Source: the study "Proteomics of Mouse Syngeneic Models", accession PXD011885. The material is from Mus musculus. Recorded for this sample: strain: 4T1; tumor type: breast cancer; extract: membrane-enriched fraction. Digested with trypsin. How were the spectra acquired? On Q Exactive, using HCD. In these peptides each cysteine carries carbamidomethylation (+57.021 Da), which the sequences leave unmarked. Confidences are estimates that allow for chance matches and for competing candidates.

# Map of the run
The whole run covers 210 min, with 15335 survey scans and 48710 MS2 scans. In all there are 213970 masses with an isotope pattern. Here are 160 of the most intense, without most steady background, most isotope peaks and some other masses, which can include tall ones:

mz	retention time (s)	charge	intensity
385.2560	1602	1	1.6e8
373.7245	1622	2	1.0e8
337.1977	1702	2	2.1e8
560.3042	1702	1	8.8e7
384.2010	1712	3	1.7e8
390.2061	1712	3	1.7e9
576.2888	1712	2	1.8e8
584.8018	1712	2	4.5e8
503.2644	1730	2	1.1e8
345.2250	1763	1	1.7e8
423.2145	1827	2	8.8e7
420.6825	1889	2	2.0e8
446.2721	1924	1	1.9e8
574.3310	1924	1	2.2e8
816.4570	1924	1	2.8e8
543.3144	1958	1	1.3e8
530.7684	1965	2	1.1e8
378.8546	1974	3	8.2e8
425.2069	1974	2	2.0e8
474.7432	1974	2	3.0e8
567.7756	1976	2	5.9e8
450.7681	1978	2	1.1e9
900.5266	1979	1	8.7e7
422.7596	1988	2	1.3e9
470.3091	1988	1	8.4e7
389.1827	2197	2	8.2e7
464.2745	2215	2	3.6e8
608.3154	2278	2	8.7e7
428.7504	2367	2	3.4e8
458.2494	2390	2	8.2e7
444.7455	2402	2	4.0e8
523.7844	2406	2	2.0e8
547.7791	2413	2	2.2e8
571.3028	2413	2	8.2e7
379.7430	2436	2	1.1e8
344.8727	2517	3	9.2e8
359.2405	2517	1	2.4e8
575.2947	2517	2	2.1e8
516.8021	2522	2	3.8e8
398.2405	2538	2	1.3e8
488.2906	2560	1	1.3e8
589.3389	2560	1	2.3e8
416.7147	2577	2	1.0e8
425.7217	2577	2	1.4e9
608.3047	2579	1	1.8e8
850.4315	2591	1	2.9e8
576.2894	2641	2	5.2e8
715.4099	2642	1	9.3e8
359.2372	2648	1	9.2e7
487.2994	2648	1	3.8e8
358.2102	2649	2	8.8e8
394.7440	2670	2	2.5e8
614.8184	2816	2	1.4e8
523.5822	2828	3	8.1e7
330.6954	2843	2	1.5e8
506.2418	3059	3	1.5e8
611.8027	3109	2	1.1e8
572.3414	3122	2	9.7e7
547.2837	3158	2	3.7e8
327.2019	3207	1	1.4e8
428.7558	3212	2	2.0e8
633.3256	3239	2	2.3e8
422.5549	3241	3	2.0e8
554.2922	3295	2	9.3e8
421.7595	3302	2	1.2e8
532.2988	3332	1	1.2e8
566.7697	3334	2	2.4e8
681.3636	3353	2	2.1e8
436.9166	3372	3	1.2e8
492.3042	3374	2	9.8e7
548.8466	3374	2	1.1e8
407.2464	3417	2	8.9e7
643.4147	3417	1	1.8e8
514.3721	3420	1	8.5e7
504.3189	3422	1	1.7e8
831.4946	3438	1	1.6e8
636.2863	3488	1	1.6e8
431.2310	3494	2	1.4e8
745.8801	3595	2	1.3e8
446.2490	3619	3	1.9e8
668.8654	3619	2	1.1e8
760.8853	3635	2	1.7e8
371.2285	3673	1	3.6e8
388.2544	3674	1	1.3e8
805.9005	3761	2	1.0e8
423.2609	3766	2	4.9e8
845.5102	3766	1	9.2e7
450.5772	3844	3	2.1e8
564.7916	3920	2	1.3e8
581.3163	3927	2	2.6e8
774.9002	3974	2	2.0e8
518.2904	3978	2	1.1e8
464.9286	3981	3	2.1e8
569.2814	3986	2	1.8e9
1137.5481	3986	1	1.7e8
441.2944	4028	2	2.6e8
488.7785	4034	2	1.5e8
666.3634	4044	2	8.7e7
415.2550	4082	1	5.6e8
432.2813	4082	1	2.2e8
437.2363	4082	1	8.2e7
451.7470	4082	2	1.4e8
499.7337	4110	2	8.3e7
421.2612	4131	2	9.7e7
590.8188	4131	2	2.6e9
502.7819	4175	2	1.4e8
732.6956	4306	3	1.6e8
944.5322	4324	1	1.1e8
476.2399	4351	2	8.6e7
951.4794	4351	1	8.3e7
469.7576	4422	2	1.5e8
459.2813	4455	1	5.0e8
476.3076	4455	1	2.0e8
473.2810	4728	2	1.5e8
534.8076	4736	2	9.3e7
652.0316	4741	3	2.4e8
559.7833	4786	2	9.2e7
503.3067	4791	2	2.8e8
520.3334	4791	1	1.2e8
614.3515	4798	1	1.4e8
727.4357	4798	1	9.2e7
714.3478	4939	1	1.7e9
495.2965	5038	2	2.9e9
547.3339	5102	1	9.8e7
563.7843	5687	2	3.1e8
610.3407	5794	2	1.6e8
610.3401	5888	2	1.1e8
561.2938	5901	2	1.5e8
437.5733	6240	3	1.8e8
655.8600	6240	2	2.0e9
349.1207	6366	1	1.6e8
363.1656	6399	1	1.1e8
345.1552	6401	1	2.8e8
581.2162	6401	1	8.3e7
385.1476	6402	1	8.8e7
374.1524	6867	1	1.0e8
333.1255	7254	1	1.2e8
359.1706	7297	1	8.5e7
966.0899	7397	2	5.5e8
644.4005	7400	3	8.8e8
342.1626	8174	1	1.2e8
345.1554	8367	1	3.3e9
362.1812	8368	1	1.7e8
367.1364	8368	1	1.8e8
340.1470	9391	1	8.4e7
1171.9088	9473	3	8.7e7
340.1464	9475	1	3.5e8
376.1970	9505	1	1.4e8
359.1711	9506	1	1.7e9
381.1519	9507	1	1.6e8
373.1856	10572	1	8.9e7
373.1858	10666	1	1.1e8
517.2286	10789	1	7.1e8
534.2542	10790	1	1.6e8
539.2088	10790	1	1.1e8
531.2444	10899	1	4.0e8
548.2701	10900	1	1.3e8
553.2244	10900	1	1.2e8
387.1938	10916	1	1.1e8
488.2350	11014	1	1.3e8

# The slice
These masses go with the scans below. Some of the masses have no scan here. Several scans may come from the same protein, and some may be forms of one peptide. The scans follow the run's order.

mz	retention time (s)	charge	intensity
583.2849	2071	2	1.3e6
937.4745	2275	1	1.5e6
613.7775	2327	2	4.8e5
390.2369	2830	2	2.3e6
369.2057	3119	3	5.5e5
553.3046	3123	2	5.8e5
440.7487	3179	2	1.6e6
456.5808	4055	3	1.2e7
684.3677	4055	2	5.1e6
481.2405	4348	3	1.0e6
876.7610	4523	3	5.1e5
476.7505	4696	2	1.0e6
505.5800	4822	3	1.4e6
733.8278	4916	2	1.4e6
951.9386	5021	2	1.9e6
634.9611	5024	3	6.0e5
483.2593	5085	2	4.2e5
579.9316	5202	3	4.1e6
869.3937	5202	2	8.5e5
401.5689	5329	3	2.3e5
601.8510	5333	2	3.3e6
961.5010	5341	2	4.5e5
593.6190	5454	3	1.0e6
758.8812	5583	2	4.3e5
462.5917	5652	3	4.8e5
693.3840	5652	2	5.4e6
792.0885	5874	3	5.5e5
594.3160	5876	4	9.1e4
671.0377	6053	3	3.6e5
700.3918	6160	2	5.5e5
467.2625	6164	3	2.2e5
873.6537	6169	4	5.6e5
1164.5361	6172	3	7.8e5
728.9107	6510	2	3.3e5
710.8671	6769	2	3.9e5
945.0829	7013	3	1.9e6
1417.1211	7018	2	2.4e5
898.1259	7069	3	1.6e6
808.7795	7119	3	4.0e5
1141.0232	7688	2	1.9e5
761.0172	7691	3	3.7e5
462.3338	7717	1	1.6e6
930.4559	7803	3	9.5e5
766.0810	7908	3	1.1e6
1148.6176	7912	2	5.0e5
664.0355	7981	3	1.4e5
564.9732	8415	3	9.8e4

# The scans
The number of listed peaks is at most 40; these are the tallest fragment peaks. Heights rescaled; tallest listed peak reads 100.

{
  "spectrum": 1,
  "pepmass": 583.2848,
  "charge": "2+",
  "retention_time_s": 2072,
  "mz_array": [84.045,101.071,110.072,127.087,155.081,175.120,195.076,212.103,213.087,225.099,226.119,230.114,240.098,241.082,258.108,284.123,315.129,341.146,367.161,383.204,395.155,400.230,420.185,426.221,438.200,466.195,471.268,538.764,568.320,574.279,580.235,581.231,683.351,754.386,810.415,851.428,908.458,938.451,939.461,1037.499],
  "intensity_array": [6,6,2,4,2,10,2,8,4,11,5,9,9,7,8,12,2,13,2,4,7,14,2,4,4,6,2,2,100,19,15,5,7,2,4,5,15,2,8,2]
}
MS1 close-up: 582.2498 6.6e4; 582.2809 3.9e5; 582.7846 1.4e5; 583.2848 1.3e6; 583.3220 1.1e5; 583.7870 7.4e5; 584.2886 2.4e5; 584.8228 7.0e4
Peaks accounted for: 175.120 = y1 | 400.230 = y3 | 471.268 = y4 | 568.320 = y5 | 683.351 = y6 | 754.386 = y7 | 851.428 = y8 | 426.221 = y8^2 | 908.458 = y9 | 1037.499 = y10 | 258.108 = b2 | 315.129 = b3 | 383.204 = y3-NH3 | 240.098 = b2-H2O | 241.082 = b2-NH3 | 395.155 = b4-NH3 | 466.195 = b5-NH3 | 580.235 = b6-H2O | 101.071 = a1 | 230.114 = a2 | 574.279 = p-H2O^2 | 127.087 = int. GP-CO | 155.081 = int. GP | 213.087 = int. DP | 226.119 = int. PQ | 284.123 = int. EGP | 341.146 = int. GPAD | 84.045 = Imm-E-H2O
Proposed sequence: QEGPADPAPQR, very strong, 99%
Protein: ATP-dependent RNA helicase DDX54 (Ddx54, Q8K4L0)

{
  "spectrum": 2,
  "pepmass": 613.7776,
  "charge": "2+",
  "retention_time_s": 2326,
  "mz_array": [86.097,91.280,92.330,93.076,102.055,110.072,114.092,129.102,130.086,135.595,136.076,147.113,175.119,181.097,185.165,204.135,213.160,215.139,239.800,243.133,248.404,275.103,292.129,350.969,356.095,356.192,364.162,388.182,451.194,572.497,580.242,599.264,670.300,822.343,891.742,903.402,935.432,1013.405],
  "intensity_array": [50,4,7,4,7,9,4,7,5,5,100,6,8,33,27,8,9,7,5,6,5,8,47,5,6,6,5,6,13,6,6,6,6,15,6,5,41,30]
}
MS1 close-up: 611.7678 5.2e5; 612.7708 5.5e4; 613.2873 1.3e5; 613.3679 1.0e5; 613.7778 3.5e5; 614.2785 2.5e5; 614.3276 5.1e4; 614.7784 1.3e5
Peaks accounted for: 147.113 = y1 | 204.135 = y2 | 364.162 = y3 | 451.194 = y4 | 580.242 = y5 | 822.343 = y7 | 935.432 = y8 | 292.129 = b2 | 129.102 = y1-H2O | 130.086 = y1-NH3 | 275.103 = b2-NH3 | 388.182 = b3-NH3 | 356.192 = int. QLN | 86.097 = Imm-L/I | 102.055 = Imm-E | 136.076 = Imm-Y
Proposed sequence: YQLNQESCGK, very strong, 99%
Protein: Fractalkine (Cx3cl1, O35188)

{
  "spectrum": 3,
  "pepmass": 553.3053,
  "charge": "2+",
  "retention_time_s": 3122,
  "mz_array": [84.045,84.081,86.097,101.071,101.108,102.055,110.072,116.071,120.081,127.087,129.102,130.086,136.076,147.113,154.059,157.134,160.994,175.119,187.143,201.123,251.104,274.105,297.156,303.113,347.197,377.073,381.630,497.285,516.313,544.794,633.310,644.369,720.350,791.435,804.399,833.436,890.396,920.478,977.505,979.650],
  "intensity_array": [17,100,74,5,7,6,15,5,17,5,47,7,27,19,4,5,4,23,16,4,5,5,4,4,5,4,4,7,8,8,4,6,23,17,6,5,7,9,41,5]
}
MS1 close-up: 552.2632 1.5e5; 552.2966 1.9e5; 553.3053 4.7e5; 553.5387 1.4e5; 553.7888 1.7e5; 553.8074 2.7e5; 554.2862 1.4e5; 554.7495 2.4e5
Peaks accounted for: 175.119 = y1 | 516.313 = y4 | 644.369 = y5 | 791.435 = y6 | 920.478 = y7 | 977.505 = y8 | 297.156 = b3-H2O | 101.108 = a1 | 544.794 = p-NH3^2 | 84.045 = Imm-E-H2O | 84.081 = Imm-K-NH3 | 86.097 = Imm-L/I | 101.071 = Imm-Q | 102.055 = Imm-E | 120.081 = Imm-F
Proposed sequence: KGEFQEVLR, very strong, 99%
Protein: Transducin beta-like protein 2 (Tbl2, Q9R099)

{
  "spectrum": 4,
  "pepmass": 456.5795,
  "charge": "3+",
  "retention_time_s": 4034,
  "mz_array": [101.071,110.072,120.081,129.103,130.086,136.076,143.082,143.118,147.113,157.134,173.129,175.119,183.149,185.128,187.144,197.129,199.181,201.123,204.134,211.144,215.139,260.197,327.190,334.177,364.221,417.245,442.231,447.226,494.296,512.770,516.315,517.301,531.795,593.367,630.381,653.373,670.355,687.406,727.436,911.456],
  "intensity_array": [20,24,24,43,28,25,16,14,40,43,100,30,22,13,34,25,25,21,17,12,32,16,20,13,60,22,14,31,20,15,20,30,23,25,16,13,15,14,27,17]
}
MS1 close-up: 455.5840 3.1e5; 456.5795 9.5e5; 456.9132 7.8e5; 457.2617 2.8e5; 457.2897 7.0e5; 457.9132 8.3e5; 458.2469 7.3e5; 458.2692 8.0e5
Peaks accounted for: 175.119 = y1 | 417.245 = y3 | 516.315 = y4 | 653.373 = y5 | 327.190 = y5^2 | 911.456 = y7 | 512.770 = y8^2 | 447.226 = y7-H2O^2 | 215.139 = a2 | 110.072 = Imm-H
Proposed sequence: ELTIEEHVIER, very strong, 99%
Protein: Nucleolar complex protein 3 homolog (Noc3l, Q8VI84)

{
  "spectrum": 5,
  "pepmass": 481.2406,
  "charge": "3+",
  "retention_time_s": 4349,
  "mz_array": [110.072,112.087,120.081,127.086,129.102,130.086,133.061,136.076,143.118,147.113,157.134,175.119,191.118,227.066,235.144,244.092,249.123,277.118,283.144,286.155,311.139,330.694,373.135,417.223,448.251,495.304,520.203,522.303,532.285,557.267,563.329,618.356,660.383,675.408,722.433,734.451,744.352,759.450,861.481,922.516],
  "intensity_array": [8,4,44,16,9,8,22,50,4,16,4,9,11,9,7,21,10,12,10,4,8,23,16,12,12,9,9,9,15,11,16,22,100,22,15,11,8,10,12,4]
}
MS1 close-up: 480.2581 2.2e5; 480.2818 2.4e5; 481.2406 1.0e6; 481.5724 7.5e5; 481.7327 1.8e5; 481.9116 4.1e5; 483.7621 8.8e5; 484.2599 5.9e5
Peaks accounted for: 147.113 = y1 | 563.329 = y4 | 660.383 = y5 | 330.694 = y5^2 | 759.450 = y6 | 922.516 = y7 | 244.092 = b2 | 373.135 = b3 | 520.203 = b4 | 129.102 = y1-H2O | 130.086 = y1-NH3 | 227.066 = b2-NH3 | 249.123 = int. EF-CO | 277.118 = int. EF | 283.144 = int. FY-CO | 311.139 = int. FY | 417.223 = int. PYR | 112.087 = Imm-R-NH3 | 120.081 = Imm-F | 136.076 = Imm-Y
Proposed sequence: DQEFYVPYRPK, strong, 90%
Protein: ATP-dependent RNA helicase DDX54 (Ddx54, Q8K4L0)

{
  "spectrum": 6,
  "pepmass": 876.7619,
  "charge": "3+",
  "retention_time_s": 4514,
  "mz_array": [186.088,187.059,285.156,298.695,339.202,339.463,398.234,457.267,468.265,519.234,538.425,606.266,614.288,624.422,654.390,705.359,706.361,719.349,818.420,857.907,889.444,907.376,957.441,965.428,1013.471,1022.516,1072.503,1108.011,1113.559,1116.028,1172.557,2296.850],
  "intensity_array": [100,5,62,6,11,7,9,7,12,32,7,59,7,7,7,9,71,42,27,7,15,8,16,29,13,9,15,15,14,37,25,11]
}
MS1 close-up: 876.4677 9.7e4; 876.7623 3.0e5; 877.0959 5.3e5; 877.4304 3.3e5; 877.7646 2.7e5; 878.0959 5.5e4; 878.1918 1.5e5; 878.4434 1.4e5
Peaks accounted for: 519.234 = y4 | 606.266 = y5 | 719.349 = y6 | 818.420 = y7 | 889.444 = y8 | 1113.559 = y10 | 614.288 = y11^2 | 857.907 = y15^2 | 965.428 = y17^2 | 1072.503 = y19^2 | 1116.028 = y20^2 | 1172.557 = y21^2 | 186.088 = b2 | 285.156 = b3 | 398.234 = b4 | 1013.471 = y18-NH3^2
Proposed sequence: GQVLSTINTNQMNNSHAVISPCSR, very strong, 99%
Protein: Transducin beta-like protein 2 (Tbl2, Q9R099)

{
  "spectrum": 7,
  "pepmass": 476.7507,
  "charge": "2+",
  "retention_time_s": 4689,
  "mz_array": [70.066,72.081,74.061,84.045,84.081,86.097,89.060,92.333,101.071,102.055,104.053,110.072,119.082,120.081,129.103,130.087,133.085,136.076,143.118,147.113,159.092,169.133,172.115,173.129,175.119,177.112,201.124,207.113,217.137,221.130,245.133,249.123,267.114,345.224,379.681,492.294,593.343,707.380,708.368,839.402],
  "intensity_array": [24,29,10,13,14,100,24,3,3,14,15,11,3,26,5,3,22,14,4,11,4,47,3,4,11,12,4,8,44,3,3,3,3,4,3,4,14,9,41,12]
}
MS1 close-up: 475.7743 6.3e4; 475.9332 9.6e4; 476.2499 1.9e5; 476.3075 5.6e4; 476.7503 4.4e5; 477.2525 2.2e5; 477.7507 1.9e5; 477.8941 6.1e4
Peaks accounted for: 175.119 = y1 | 345.224 = y3 | 492.294 = y4 | 593.343 = y5 | 708.368 = y6 | 839.402 = y7 | 245.133 = b2 | 217.137 = a2 | 221.130 = int. TF-CO | 249.123 = int. TF | 74.061 = Imm-T | 86.097 = Imm-L/I | 104.053 = Imm-M | 120.081 = Imm-F
Proposed sequence: LMDTFGIR, very strong, 99%
Protein: Frizzled-6 (Fzd6, Q61089)

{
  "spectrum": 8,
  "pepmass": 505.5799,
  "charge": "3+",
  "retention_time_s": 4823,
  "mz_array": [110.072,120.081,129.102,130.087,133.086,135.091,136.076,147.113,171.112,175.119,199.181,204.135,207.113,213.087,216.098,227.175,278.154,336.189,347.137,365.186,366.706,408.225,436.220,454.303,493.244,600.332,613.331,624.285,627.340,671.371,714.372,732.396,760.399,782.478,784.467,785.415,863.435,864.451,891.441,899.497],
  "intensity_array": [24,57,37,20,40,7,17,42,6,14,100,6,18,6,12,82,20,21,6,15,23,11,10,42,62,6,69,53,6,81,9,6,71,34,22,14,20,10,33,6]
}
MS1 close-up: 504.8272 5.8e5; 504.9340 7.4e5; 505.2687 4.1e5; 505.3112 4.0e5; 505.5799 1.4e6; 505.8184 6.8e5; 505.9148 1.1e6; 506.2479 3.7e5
Peaks accounted for: 147.113 = y1 | 278.154 = y2 | 365.186 = y3 | 436.220 = y4 | 493.244 = y5 | 624.285 = y6 | 227.175 = b2 | 613.331 = b5 | 760.399 = b6 | 891.441 = b7 | 129.102 = y1-H2O | 130.087 = y1-NH3 | 199.181 = a2 | 216.098 = int. GAS | 347.137 = int. MGAS | 120.081 = Imm-F
Proposed sequence: ILRDDFMMGASMK, very strong, 99%
Protein: RRP15-like protein (Rrp15, Q9CYX7)

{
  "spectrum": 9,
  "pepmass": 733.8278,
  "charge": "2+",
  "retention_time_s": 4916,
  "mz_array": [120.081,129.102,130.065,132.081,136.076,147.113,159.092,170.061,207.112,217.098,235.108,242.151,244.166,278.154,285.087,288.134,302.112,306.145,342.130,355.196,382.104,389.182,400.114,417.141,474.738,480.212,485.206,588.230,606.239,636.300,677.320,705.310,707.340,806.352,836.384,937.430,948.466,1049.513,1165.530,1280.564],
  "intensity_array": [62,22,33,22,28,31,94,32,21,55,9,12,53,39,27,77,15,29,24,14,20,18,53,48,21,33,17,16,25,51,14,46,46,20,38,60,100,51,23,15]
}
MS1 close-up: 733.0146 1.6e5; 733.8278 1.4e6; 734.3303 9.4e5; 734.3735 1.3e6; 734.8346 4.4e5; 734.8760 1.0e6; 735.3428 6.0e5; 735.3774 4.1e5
Peaks accounted for: 147.113 = y1 | 278.154 = y2 | 480.212 = y4 | 636.300 = y6 | 707.340 = y7 | 836.384 = y8 | 937.430 = y9 | 1165.530 = y11 | 1280.564 = y12 | 302.112 = b2 | 417.141 = b3 | 129.102 = y1-H2O | 159.092 = Imm-W
Proposed sequence: WDDLTEAGVSDMK, very strong, 99%
Protein: Podocalyxin (Podxl, Q9R0M4)

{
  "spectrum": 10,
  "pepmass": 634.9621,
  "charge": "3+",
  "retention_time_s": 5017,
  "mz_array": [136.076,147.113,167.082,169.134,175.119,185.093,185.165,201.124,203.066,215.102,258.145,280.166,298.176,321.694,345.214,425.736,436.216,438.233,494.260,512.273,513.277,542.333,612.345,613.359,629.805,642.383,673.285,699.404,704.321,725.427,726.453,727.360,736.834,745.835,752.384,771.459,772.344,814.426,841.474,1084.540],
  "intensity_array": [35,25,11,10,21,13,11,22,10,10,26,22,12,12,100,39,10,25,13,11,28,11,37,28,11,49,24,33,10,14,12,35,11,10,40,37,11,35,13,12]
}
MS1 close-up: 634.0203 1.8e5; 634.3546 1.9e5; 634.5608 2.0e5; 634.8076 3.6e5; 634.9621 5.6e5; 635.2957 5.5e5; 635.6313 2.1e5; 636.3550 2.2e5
Peaks accounted for: 147.113 = y1 | 345.214 = y3 | 642.383 = y6 | 321.694 = y6^2 | 699.404 = y7 | 814.426 = y8 | 215.102 = b2 | 512.273 = b5 | 494.260 = b5-H2O | 280.166 = int. PSL-H2O | 298.176 = int. PSL | 673.285 = int. PSLMED
Proposed sequence: VDPSLMEDSDDGPSLPTK, strong, 90%
Protein: Protein RER1 (Rer1, Q9CQU3)

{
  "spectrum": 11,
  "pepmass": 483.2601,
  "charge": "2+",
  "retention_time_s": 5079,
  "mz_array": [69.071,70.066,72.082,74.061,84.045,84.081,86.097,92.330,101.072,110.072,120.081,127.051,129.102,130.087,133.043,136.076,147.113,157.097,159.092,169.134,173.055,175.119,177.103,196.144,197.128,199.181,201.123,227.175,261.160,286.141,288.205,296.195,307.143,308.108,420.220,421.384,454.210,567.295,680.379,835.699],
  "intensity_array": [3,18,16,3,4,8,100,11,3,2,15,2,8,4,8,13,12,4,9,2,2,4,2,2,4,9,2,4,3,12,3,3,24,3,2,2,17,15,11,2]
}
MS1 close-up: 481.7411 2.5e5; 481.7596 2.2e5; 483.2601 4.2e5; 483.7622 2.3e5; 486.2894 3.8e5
Peaks accounted for: 147.113 = y1 | 307.143 = y2 | 454.210 = y3 | 567.295 = y4 | 680.379 = y5 | 173.055 = b2 | 286.141 = b3 | 129.102 = y1-H2O | 130.087 = y1-NH3 | 199.181 = int. IL-CO | 227.175 = int. IL | 261.160 = int. LF | 308.108 = int. FC | 84.081 = Imm-K-NH3 | 86.097 = Imm-L/I | 120.081 = Imm-F | 133.043 = Imm-C(cam)
Proposed sequence: GDILLFCK, very strong, 99%
Protein: Phospholipid-transporting ATPase 11C (Atp11c, Q9QZW0)

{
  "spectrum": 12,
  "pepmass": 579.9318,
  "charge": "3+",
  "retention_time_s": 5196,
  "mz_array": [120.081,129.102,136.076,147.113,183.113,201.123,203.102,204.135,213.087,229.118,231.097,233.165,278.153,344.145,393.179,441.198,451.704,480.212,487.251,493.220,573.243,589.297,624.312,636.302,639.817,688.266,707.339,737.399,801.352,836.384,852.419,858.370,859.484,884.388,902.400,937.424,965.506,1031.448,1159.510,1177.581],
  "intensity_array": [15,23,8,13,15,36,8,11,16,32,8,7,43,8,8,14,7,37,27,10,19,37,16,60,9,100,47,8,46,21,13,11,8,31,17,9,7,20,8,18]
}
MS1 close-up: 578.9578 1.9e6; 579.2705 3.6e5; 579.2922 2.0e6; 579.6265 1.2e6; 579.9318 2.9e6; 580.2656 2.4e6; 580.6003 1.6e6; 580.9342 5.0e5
Relative to scan 9, the neutral mass is about 271.13 Da heavier. Recurring here: scan 9's y1, y2, y4, y6, y7, y8 and y9. Shifted by that mass: scan 9's b2 to 573.243 (b4 here), b3 to 688.266 (b5 here).
Peaks accounted for: 147.113 = y1 | 278.153 = y2 | 393.179 = y3 | 480.212 = y4 | 636.302 = y6 | 707.339 = y7 | 836.384 = y8 | 937.424 = y9 | 573.243 = b4 | 688.266 = b5 | 801.352 = b6 | 902.400 = b7 | 451.704 = b7^2 | 1031.448 = b8 | 1159.510 = b10 | 129.102 = y1-H2O | 884.388 = b7-H2O | 201.123 = int. DL-CO | 203.102 = int. TE-CO | 213.087 = int. TE-H2O | 229.118 = int. DL | 231.097 = int. TE | 344.145 = int. DDL
Proposed sequence: DRWDDLTEAGVSDMK, very strong, 99%
Protein: Podocalyxin (Podxl, Q9R0M4)

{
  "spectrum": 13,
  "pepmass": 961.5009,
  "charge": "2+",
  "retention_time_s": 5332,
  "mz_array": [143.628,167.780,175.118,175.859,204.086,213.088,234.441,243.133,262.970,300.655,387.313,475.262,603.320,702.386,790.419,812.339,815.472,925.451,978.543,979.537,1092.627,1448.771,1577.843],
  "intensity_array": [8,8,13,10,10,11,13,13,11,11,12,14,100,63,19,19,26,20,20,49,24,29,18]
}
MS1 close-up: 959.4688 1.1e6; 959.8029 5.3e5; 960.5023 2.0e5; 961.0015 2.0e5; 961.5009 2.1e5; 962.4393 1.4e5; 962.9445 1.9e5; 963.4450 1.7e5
Peaks accounted for: none
Proposed sequence: unknown

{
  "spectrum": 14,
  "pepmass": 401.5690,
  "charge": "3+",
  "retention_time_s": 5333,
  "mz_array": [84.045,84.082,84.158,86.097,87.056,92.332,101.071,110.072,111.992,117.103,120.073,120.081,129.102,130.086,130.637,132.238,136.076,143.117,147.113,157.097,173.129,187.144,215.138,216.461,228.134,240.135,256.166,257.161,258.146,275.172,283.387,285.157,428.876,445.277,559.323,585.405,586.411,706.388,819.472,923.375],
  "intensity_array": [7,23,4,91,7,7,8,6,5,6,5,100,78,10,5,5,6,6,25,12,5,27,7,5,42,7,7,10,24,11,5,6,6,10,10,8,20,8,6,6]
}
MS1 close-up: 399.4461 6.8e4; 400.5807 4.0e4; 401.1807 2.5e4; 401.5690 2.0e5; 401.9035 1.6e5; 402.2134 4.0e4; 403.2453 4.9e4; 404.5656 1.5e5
Peaks accounted for: 147.113 = y1 | 275.172 = y2 | 445.277 = y4 | 559.323 = y5 | 706.388 = y6 | 819.472 = y7 | 157.097 = b2 | 256.166 = b3 | 130.086 = y1-NH3 | 257.161 = y2-H2O | 258.146 = y2-NH3 | 129.102 = a2 | 228.134 = int. VQ | 285.157 = int. NAV | 84.045 = Imm-Q-NH3 | 84.082 = Imm-K-NH3 | 86.097 = Imm-L/I | 87.056 = Imm-N | 101.071 = Imm-Q | 120.081 = Imm-F
Proposed sequence: GVVQLFNAVQK, very strong, 99%
Protein: RRP15-like protein (Rrp15, Q9CYX7)

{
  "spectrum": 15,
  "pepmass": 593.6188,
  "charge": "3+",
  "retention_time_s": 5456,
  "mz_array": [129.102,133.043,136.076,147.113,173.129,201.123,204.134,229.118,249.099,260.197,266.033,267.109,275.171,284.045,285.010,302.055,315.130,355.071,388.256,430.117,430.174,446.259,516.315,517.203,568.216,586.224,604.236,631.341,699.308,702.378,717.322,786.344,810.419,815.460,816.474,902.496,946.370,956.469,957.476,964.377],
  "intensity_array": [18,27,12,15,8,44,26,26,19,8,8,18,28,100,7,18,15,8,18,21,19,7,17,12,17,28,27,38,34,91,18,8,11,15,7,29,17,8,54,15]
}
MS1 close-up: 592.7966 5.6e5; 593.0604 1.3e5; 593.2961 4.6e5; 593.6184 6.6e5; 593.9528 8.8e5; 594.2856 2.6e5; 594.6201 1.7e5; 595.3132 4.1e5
Peaks accounted for: 147.113 = y1 | 204.134 = y2 | 275.171 = y3 | 388.256 = y4 | 516.315 = y5 | 631.341 = y6 | 702.378 = y7 | 815.460 = y8 | 902.496 = y9 | 267.109 = b2 | 430.174 = b3 | 517.203 = b4 | 604.236 = b5 | 717.322 = b6 | 964.377 = b8 | 129.102 = y1-H2O | 249.099 = b2-H2O | 586.224 = b5-H2O | 699.308 = b6-H2O | 946.370 = b8-H2O | 173.129 = int. SL-CO | 201.123 = int. SL | 315.130 = int. ADQ | 133.043 = Imm-C(cam) | 136.076 = Imm-Y
Proposed sequence: EHYSSLCSLADQLAGK, very strong, 99%
Protein: Metalloreductase STEAP3 (Steap3, Q8CI59)

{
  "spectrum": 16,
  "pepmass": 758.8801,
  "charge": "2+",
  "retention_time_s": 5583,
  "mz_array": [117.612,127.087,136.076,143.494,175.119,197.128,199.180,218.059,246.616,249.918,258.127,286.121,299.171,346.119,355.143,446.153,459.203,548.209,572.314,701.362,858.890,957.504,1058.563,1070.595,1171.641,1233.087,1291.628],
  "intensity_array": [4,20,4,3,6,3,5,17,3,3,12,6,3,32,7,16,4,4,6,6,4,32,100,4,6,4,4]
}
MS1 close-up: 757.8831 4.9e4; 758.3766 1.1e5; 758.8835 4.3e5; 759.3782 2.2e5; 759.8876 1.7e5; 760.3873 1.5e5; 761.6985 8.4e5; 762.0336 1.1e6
Peaks accounted for: 175.119 = y1 | 572.314 = y5 | 701.362 = y6 | 1058.563 = y9 | 1171.641 = y10 | 218.059 = b2 | 346.119 = b3 | 459.203 = b4 | 197.128 = int. PV
Proposed sequence: GCQLPFIENPVSR, strong, 90%
Protein: Integrin beta-6 (Itgb6, Q9Z0T9)

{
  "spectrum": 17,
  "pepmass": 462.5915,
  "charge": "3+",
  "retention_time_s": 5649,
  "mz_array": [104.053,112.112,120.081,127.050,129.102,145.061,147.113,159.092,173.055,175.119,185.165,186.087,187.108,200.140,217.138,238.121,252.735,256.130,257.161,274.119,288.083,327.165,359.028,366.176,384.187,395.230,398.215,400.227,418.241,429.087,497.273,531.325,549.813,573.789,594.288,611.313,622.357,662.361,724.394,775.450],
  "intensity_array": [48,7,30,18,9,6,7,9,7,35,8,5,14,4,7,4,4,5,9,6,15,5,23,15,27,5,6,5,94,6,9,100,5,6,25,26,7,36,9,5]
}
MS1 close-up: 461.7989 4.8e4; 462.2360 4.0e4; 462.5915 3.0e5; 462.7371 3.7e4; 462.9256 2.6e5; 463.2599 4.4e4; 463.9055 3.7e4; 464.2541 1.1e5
Peaks accounted for: 175.119 = y1 | 418.241 = y4 | 531.325 = y5 | 662.361 = y6 | 775.450 = y7 | 256.130 = b3 | 327.165 = b4 | 384.187 = b5 | 497.273 = b6 | 611.313 = b7 | 724.394 = b8 | 257.161 = y2-NH3 | 400.227 = y4-H2O | 238.121 = b3-H2O | 366.176 = b5-H2O | 594.288 = b7-NH3 | 127.050 = int. GS-H2O | 145.061 = int. GS | 187.108 = int. SV | 104.053 = Imm-M
Proposed sequence: PSAAGINLMIGSVR, very strong, 99%
Protein: ATP-dependent RNA helicase A (Dhx9, O70133)

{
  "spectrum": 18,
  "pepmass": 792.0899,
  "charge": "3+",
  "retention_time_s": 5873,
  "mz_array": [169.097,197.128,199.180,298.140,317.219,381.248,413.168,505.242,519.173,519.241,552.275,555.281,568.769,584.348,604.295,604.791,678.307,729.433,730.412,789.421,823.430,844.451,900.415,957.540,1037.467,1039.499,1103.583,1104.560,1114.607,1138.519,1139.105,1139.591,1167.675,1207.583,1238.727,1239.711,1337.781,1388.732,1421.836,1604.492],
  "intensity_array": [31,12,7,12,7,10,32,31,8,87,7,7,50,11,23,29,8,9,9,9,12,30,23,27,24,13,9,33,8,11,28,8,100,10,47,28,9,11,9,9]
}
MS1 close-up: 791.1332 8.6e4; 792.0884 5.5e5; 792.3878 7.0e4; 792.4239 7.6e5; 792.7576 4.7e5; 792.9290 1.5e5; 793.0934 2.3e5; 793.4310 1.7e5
Peaks accounted for: 317.219 = y3 | 729.433 = y7 | 844.451 = y8 | 957.540 = y9 | 1167.675 = y11 | 584.348 = y11^2 | 1238.727 = y12 | 1337.781 = y13 | 1103.583 = y20^2 | 1139.105 = y21^2 | 169.097 = b2 | 298.140 = b3 | 413.168 = b4 | 900.415 = b8 | 1037.467 = b9 | 519.241 = b9^2 | 568.769 = b10^2 | 1207.583 = b11 | 604.295 = b11^2 | 823.430 = b15^2 | 381.248 = int. VAPI
Proposed sequence: PAEDLCTLHVAPILDNQAVAVK, very strong, 99%
Protein: Podocalyxin (Podxl, Q9R0M4)

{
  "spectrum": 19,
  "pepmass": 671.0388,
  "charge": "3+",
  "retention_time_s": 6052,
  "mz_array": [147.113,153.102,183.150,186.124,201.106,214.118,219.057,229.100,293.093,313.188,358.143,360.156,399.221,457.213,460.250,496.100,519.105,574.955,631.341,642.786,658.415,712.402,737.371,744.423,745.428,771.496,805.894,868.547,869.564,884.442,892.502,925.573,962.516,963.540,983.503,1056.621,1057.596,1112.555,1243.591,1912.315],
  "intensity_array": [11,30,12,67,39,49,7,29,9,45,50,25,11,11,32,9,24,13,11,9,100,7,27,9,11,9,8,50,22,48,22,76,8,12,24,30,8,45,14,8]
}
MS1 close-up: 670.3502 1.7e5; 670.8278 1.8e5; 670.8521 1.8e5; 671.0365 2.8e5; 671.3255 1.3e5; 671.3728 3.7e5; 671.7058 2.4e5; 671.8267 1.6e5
Peaks accounted for: 147.113 = y1 | 658.415 = y6 | 771.496 = y7 | 868.547 = y8 | 925.573 = y9 | 1056.621 = y10 | 214.118 = b2 | 313.188 = b3 | 712.402 = b7 | 186.124 = a2 | 399.221 = int. LPST
Proposed sequence: NVVVTQADQMGPLPSTLIK, very strong, 99%
Protein: Thioredoxin domain-containing protein 15 (Txndc15, Q6P6J9)

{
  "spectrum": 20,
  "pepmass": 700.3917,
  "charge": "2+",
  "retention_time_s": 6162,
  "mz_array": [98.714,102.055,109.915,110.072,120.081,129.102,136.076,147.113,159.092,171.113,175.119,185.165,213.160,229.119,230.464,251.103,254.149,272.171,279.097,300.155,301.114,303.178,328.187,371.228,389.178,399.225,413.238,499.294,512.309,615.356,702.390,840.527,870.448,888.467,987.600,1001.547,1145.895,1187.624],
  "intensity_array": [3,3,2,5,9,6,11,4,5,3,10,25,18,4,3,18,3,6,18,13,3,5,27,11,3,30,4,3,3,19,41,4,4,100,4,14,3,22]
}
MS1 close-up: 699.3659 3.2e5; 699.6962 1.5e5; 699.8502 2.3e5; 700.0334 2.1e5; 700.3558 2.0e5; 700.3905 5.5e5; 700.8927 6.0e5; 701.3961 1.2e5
Peaks accounted for: 175.119 = y1 | 303.178 = y3 | 615.356 = y7 | 702.390 = y8 | 888.467 = y9 | 1001.547 = y10 | 1187.624 = y12 | 213.160 = b2 | 328.187 = b3 | 399.225 = b4 | 512.309 = b5 | 185.165 = a2 | 371.228 = a4 | 171.113 = int. LG | 229.119 = int. LD | 300.155 = int. LDA | 413.238 = int. LDAI | 159.092 = Imm-W
Proposed sequence: VLDAIWSGAALGAR, very strong, 99%
Protein: Nucleolar protein 9 (Nop9, Q8BMC4)

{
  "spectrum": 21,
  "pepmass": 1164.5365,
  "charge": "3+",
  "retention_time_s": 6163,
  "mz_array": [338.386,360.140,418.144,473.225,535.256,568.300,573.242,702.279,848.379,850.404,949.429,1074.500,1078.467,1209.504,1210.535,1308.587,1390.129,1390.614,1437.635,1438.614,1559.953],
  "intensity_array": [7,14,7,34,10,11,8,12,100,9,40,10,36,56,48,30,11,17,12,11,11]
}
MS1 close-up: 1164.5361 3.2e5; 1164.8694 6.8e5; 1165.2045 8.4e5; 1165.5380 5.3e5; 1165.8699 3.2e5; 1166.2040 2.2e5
Peaks accounted for: 535.256 = y4 | 848.379 = y7 | 949.429 = y8 | 1078.467 = y9 | 1209.504 = y10 | 1308.587 = y11 | 1437.635 = y12 | 473.225 = b4 | 568.300 = b5-H2O | 360.140 = int. TEE | 702.279 = int. PSEMQE
Proposed sequence: LTEELQTVENGYHDNPTLEVMETPSEMQEK, strong, 90%
Protein: Podocalyxin (Podxl, Q9R0M4)

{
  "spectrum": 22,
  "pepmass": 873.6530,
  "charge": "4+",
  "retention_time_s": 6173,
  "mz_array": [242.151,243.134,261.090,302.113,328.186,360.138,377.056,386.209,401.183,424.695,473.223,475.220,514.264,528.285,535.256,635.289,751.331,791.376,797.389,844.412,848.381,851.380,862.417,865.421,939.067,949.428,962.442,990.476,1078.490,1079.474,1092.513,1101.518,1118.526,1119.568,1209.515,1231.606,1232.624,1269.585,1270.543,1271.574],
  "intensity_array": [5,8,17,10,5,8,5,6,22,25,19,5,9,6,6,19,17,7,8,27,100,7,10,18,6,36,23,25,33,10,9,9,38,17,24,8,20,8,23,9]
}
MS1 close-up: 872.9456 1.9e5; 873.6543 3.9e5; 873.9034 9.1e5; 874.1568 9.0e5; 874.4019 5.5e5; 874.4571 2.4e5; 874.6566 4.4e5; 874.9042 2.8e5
Same neutral mass as scan 21, in a different charge state and at about the same time. Recurring here: that scan's b4, y4, y7, y8 and y10.
Peaks accounted for: 535.256 = y4 | 751.331 = y6 | 848.381 = y7 | 424.695 = y7^2 | 949.428 = y8 | 475.220 = y8^2 | 1209.515 = y10 | 473.223 = b4 | 1092.513 = b19^2 | 386.209 = y3-H2O | 962.442 = b17-H2O^2 | 242.151 = int. LQ | 243.134 = int. EL | 261.090 = int. ME
Proposed sequence: LTEELQTVENGYHDNPTLEVMETPSEMQEK, strong, 90%
Protein: Podocalyxin (Podxl, Q9R0M4)

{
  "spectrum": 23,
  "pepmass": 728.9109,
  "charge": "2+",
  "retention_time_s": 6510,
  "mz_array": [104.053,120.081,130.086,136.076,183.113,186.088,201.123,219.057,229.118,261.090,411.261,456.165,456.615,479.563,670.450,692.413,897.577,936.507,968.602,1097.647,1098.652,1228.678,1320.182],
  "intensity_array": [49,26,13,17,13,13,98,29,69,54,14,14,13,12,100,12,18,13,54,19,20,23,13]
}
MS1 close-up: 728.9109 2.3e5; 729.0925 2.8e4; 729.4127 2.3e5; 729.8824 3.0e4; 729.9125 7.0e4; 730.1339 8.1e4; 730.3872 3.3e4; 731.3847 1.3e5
Peaks accounted for: 670.450 = y6 | 897.577 = y8 | 968.602 = y9 | 1097.647 = y10 | 1228.678 = y11 | 229.118 = b2 | 130.086 = y1-NH3 | 201.123 = a2 | 186.088 = int. AN | 261.090 = int. ME | 411.261 = int. LPSI | 104.053 = Imm-M | 1098.652 = y10+i
Proposed sequence: EVMEANLPSILLK, strong, 90%
Protein: Small subunit processome component 20 homolog (Utp20, Q5XG71)

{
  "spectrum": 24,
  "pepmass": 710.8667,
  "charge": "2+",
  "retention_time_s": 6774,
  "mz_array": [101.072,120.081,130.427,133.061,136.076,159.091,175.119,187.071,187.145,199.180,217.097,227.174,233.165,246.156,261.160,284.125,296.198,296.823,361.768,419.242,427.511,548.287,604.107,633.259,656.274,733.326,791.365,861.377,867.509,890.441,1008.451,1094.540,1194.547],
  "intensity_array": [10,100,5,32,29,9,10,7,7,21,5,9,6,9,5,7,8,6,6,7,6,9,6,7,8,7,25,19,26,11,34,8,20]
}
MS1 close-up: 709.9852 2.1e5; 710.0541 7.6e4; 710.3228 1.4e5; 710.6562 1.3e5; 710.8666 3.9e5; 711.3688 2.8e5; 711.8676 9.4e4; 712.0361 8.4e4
Peaks accounted for: 175.119 = y1 | 246.156 = y2 | 733.326 = y6 | 861.377 = y7 | 1008.451 = y8 | 1194.547 = y10 | 227.174 = b2 | 296.198 = b3-H2O | 199.180 = a2 | 187.071 = int. DA | 101.072 = Imm-Q | 120.081 = Imm-F | 159.091 = Imm-W
Proposed sequence: LLSVFQAWDDAR, very strong, 99%
Protein: ATP-dependent RNA helicase A (Dhx9, O70133)

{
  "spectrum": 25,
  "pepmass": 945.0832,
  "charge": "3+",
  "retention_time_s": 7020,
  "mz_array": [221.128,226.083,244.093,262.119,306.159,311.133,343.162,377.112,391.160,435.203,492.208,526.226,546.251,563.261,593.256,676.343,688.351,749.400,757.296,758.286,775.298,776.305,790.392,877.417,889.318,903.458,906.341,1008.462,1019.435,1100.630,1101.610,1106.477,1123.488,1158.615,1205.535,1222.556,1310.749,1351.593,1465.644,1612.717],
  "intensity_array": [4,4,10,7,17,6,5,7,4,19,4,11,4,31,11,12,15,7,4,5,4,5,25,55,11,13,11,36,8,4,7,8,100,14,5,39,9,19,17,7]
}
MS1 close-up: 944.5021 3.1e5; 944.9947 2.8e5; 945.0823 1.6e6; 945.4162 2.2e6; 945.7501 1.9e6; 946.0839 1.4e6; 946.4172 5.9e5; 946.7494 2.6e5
Peaks accounted for: 306.159 = y2 | 435.203 = y3 | 563.261 = y4 | 676.343 = y5 | 790.392 = y6 | 877.417 = y7 | 1008.462 = y8 | 1123.488 = y9 | 1222.556 = y10 | 1351.593 = y11 | 1465.644 = y12 | 1612.717 = y13 | 775.298 = b7 | 906.341 = b8 | 1019.435 = b9 | 1106.477 = y9-NH3 | 1205.535 = y10-NH3 | 311.133 = b3-H2O | 526.226 = b5-H2O | 757.296 = b7-H2O | 758.286 = b7-NH3 | 889.318 = b8-NH3 | 226.083 = int. NE-H2O | 244.093 = int. NE | 262.119 = int. FN | 343.162 = int. NEV | 391.160 = int. FNE | 492.208 = int. TFNE
Proposed sequence: EAQNTCAMLTTFNEVDMSNIQEMR, very strong, 99%
Protein: Dihydrolipoyllysine-residue succinyltransferase component of 2-oxoglutarate dehydrogenase complex, mitochondrial (Dlst, Q9D2G2)

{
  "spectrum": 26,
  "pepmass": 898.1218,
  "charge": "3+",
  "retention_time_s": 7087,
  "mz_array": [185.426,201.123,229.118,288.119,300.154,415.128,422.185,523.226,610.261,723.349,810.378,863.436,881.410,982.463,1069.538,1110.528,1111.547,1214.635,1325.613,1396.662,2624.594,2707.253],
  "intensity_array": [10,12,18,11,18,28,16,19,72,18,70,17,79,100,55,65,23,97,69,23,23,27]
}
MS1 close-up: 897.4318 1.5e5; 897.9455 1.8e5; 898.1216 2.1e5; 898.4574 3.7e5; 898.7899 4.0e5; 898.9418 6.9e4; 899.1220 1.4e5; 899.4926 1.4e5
Peaks accounted for: 422.185 = y3 | 523.226 = y4 | 610.261 = y5 | 723.349 = y6 | 810.378 = y7 | 881.410 = y8 | 982.463 = y9 | 1110.528 = y10 | 1069.538 = b10 | 201.123 = int. LS | 288.119 = int. SEA
Proposed sequence: ITRPADVCGVLSEALQTASLSTSCR, strong, 90%
Protein: Small subunit processome component 20 homolog (Utp20, Q5XG71)

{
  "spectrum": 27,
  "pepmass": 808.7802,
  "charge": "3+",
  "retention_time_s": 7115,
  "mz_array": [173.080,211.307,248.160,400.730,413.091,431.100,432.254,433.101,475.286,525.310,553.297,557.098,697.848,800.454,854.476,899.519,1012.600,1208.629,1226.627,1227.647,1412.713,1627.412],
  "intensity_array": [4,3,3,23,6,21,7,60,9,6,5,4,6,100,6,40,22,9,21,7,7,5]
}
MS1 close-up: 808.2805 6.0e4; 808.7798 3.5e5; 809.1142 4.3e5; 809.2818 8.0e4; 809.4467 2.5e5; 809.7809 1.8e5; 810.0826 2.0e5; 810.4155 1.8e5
Peaks accounted for: 248.160 = y2 | 475.286 = y4 | 800.454 = y7 | 400.730 = y7^2 | 899.519 = y8 | 1012.600 = y9 | 854.476 = b8 | 1226.627 = b12 | 1412.713 = b13 | 1208.629 = b12-H2O | 553.297 = int. PLDNL
Proposed sequence: KVVNLNGELGDSWIVPLDNLTK, strong, 90%
Protein: Podocalyxin (Podxl, Q9R0M4)

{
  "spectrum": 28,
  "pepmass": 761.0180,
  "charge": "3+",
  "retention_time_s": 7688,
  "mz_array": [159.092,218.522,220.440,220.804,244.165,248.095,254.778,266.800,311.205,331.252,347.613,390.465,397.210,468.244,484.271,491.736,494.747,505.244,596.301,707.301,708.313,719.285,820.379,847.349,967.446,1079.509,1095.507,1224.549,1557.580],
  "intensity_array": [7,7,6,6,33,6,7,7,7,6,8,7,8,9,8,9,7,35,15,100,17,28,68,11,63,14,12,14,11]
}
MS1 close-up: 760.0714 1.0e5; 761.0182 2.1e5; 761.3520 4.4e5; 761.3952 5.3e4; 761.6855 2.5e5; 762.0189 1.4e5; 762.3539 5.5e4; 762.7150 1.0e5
Peaks accounted for: 244.165 = y2 | 505.244 = y4 | 707.301 = y6 | 820.379 = y7 | 967.446 = y8 | 1095.507 = y9 | 1224.549 = y10 | 719.285 = b6 | 847.349 = b8 | 397.210 = int. GPLE | 468.244 = int. PLEQ
Proposed sequence: LDCCGIAGPLEQFISDTCPK, strong, 90%
Protein: CD9 antigen (Cd9, P40240)

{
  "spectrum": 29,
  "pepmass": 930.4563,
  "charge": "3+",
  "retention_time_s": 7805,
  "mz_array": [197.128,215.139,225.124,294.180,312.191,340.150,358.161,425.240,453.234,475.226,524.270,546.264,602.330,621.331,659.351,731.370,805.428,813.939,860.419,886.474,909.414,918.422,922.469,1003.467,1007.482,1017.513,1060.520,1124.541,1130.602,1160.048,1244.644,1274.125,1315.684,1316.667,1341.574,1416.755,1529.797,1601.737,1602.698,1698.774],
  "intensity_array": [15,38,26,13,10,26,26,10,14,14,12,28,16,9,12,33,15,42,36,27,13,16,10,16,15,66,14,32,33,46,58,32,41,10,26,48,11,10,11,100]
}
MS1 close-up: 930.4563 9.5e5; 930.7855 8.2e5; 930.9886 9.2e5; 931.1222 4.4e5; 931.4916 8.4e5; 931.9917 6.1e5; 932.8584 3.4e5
Peaks accounted for: 602.330 = y5 | 731.370 = y6 | 860.419 = y7 | 1007.482 = y8 | 1341.574 = y11 | 1601.737 = y13 | 1698.774 = y14 | 918.422 = y15^2 | 1003.467 = y17^2 | 1124.541 = y19^2 | 1160.048 = y20^2 | 1274.125 = y22^2 | 358.161 = b3 | 909.414 = y15-H2O^2 | 225.124 = b2-H2O | 340.150 = b3-H2O | 453.234 = b4-H2O | 524.270 = b5-H2O | 215.139 = a2
Proposed sequence: ELDLAELGLHPLFSSCFEEGELQR, very strong, 99%
Protein: ATP-dependent RNA helicase DDX54 (Ddx54, Q8K4L0)
Likely co-fragmented peptide: FSPLTANLMNLLAENGR/2 at m/z 930.99, with 475.226 = y4 | 546.264 = y5 | 659.351 = y6 | 886.474 = y8 | 1017.513 = y9 | 1130.602 = y10 | 1244.644 = y11 | 1315.684 = y12

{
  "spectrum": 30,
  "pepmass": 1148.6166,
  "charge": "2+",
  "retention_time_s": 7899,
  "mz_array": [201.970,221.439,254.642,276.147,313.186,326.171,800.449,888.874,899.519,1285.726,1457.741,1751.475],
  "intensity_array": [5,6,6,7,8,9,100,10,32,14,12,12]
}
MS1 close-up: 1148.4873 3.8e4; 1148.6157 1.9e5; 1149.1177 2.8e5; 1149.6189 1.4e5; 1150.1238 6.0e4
Peaks accounted for: 800.449 = y7 | 899.519 = y8 | 313.186 = b3 | 326.171 = int. PLD
Proposed sequence: VVNLNGELGDSWIVPLDNLTK, strong, 90%
Protein: Podocalyxin (Podxl, Q9R0M4)

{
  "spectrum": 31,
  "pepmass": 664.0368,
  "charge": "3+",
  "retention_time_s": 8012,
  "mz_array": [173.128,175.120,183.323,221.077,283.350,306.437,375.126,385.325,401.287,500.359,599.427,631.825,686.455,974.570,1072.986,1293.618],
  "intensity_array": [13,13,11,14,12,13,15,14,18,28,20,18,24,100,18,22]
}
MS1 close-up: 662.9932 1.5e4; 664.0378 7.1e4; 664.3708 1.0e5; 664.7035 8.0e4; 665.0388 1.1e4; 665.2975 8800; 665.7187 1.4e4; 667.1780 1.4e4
Peaks accounted for: 175.120 = y1 | 401.287 = y3 | 500.359 = y4 | 599.427 = y5 | 686.455 = y6 | 974.570 = y9
Proposed sequence: FEAEILEAISSNSVVIIR, strong, 90%
Protein: ATP-dependent RNA helicase A (Dhx9, O70133)

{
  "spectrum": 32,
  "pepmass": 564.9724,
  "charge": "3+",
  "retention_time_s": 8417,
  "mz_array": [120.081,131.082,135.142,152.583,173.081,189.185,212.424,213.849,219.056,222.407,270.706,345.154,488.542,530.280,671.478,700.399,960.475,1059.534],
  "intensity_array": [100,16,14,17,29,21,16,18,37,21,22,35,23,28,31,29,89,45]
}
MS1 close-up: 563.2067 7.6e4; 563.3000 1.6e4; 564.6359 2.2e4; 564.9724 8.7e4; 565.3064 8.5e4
Peaks accounted for: none
Proposed sequence: unidentified

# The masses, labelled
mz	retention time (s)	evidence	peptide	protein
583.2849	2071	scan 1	QEGPADPAPQR	Ddx54
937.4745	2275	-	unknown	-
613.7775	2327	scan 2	YQLNQESCGK	Cx3cl1
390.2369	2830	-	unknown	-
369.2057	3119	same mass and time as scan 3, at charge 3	KGEFQEVLR	Tbl2
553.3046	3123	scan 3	KGEFQEVLR	Tbl2
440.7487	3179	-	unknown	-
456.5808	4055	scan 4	ELTIEEHVIER	Noc3l
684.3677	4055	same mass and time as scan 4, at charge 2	ELTIEEHVIER	Noc3l
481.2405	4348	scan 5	DQEFYVPYRPK	Ddx54
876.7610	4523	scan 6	GQVLSTINTNQMNNSHAVISPCSR	Tbl2
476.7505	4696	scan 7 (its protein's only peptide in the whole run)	LMDTFGIR	Fzd6 (rests on one peptide)
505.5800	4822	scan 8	ILRDDFMMGASMK	Rrp15
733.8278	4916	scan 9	WDDLTEAGVSDMK	Podxl
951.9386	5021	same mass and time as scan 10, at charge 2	VDPSLMEDSDDGPSLPTK	Rer1
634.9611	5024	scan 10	VDPSLMEDSDDGPSLPTK	Rer1
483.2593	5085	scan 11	GDILLFCK	Atp11c
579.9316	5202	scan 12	DRWDDLTEAGVSDMK	Podxl
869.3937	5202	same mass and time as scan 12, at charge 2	DRWDDLTEAGVSDMK	Podxl
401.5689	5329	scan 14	GVVQLFNAVQK	Rrp15
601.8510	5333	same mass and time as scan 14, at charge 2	GVVQLFNAVQK	Rrp15
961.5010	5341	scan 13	unknown	-
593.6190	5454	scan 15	EHYSSLCSLADQLAGK	Steap3
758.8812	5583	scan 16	GCQLPFIENPVSR	Itgb6
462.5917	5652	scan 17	PSAAGINLMIGSVR	Dhx9
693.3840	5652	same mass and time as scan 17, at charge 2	PSAAGINLMIGSVR	Dhx9
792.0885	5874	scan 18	PAEDLCTLHVAPILDNQAVAVK	Podxl
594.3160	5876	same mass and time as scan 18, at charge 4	PAEDLCTLHVAPILDNQAVAVK	Podxl
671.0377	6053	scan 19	NVVVTQADQMGPLPSTLIK	Txndc15
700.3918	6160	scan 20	VLDAIWSGAALGAR	Nop9
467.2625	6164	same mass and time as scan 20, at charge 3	VLDAIWSGAALGAR	Nop9
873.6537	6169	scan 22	LTEELQTVENGYHDNPTLEVMETPSEMQEK	Podxl
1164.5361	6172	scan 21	LTEELQTVENGYHDNPTLEVMETPSEMQEK	Podxl
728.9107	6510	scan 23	EVMEANLPSILLK	Utp20
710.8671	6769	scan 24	LLSVFQAWDDAR	Dhx9
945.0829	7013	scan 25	EAQNTCAMLTTFNEVDMSNIQEMR	Dlst
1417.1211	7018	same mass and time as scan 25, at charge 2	EAQNTCAMLTTFNEVDMSNIQEMR	Dlst
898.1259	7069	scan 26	ITRPADVCGVLSEALQTASLSTSCR	Utp20
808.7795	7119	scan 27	KVVNLNGELGDSWIVPLDNLTK	Podxl
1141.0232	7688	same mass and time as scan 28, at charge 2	LDCCGIAGPLEQFISDTCPK	Cd9
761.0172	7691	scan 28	LDCCGIAGPLEQFISDTCPK	Cd9
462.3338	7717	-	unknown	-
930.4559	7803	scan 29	ELDLAELGLHPLFSSCFEEGELQR	Ddx54
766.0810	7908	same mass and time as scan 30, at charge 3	VVNLNGELGDSWIVPLDNLTK	Podxl
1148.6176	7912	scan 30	VVNLNGELGDSWIVPLDNLTK	Podxl
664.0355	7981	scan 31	FEAEILEAISSNSVVIIR	Dhx9
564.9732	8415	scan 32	unknown	-

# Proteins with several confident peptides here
- Scans 1, 5 and 29: 3 peptides of ATP-dependent RNA helicase DDX54 (Ddx54, Q8K4L0). These scans cover residues 537-560, 613-623 and 669-679 of its 874 residues.
- Scans 3 and 6: 2 peptides of Transducin beta-like protein 2 (Tbl2, Q9R099). These scans cover residues 215-238 and 259-267 of its 442 residues.
- Scans 8 and 14: 2 peptides of RRP15-like protein (Rrp15, Q9CYX7). These scans cover residues 169-179 and 247-259 of its 281 residues.
- Scans 9, 12, 18, 21, 22, 27 and 30: 6 peptides of Podocalyxin (Podxl, Q9R0M4). These scans cover residues 335-356, 375-389 and 441-492 of its 503 residues.
- Scans 17, 24 and 31: 3 peptides of ATP-dependent RNA helicase A (Dhx9, O70133). These scans cover residues 395-412, 920-931 and 1142-1155 of its 1380 residues.
- Scans 23 and 26: 2 peptides of Small subunit processome component 20 homolog (Utp20, Q5XG71). These scans cover residues 338-362 and 1837-1849 of its 2788 residues.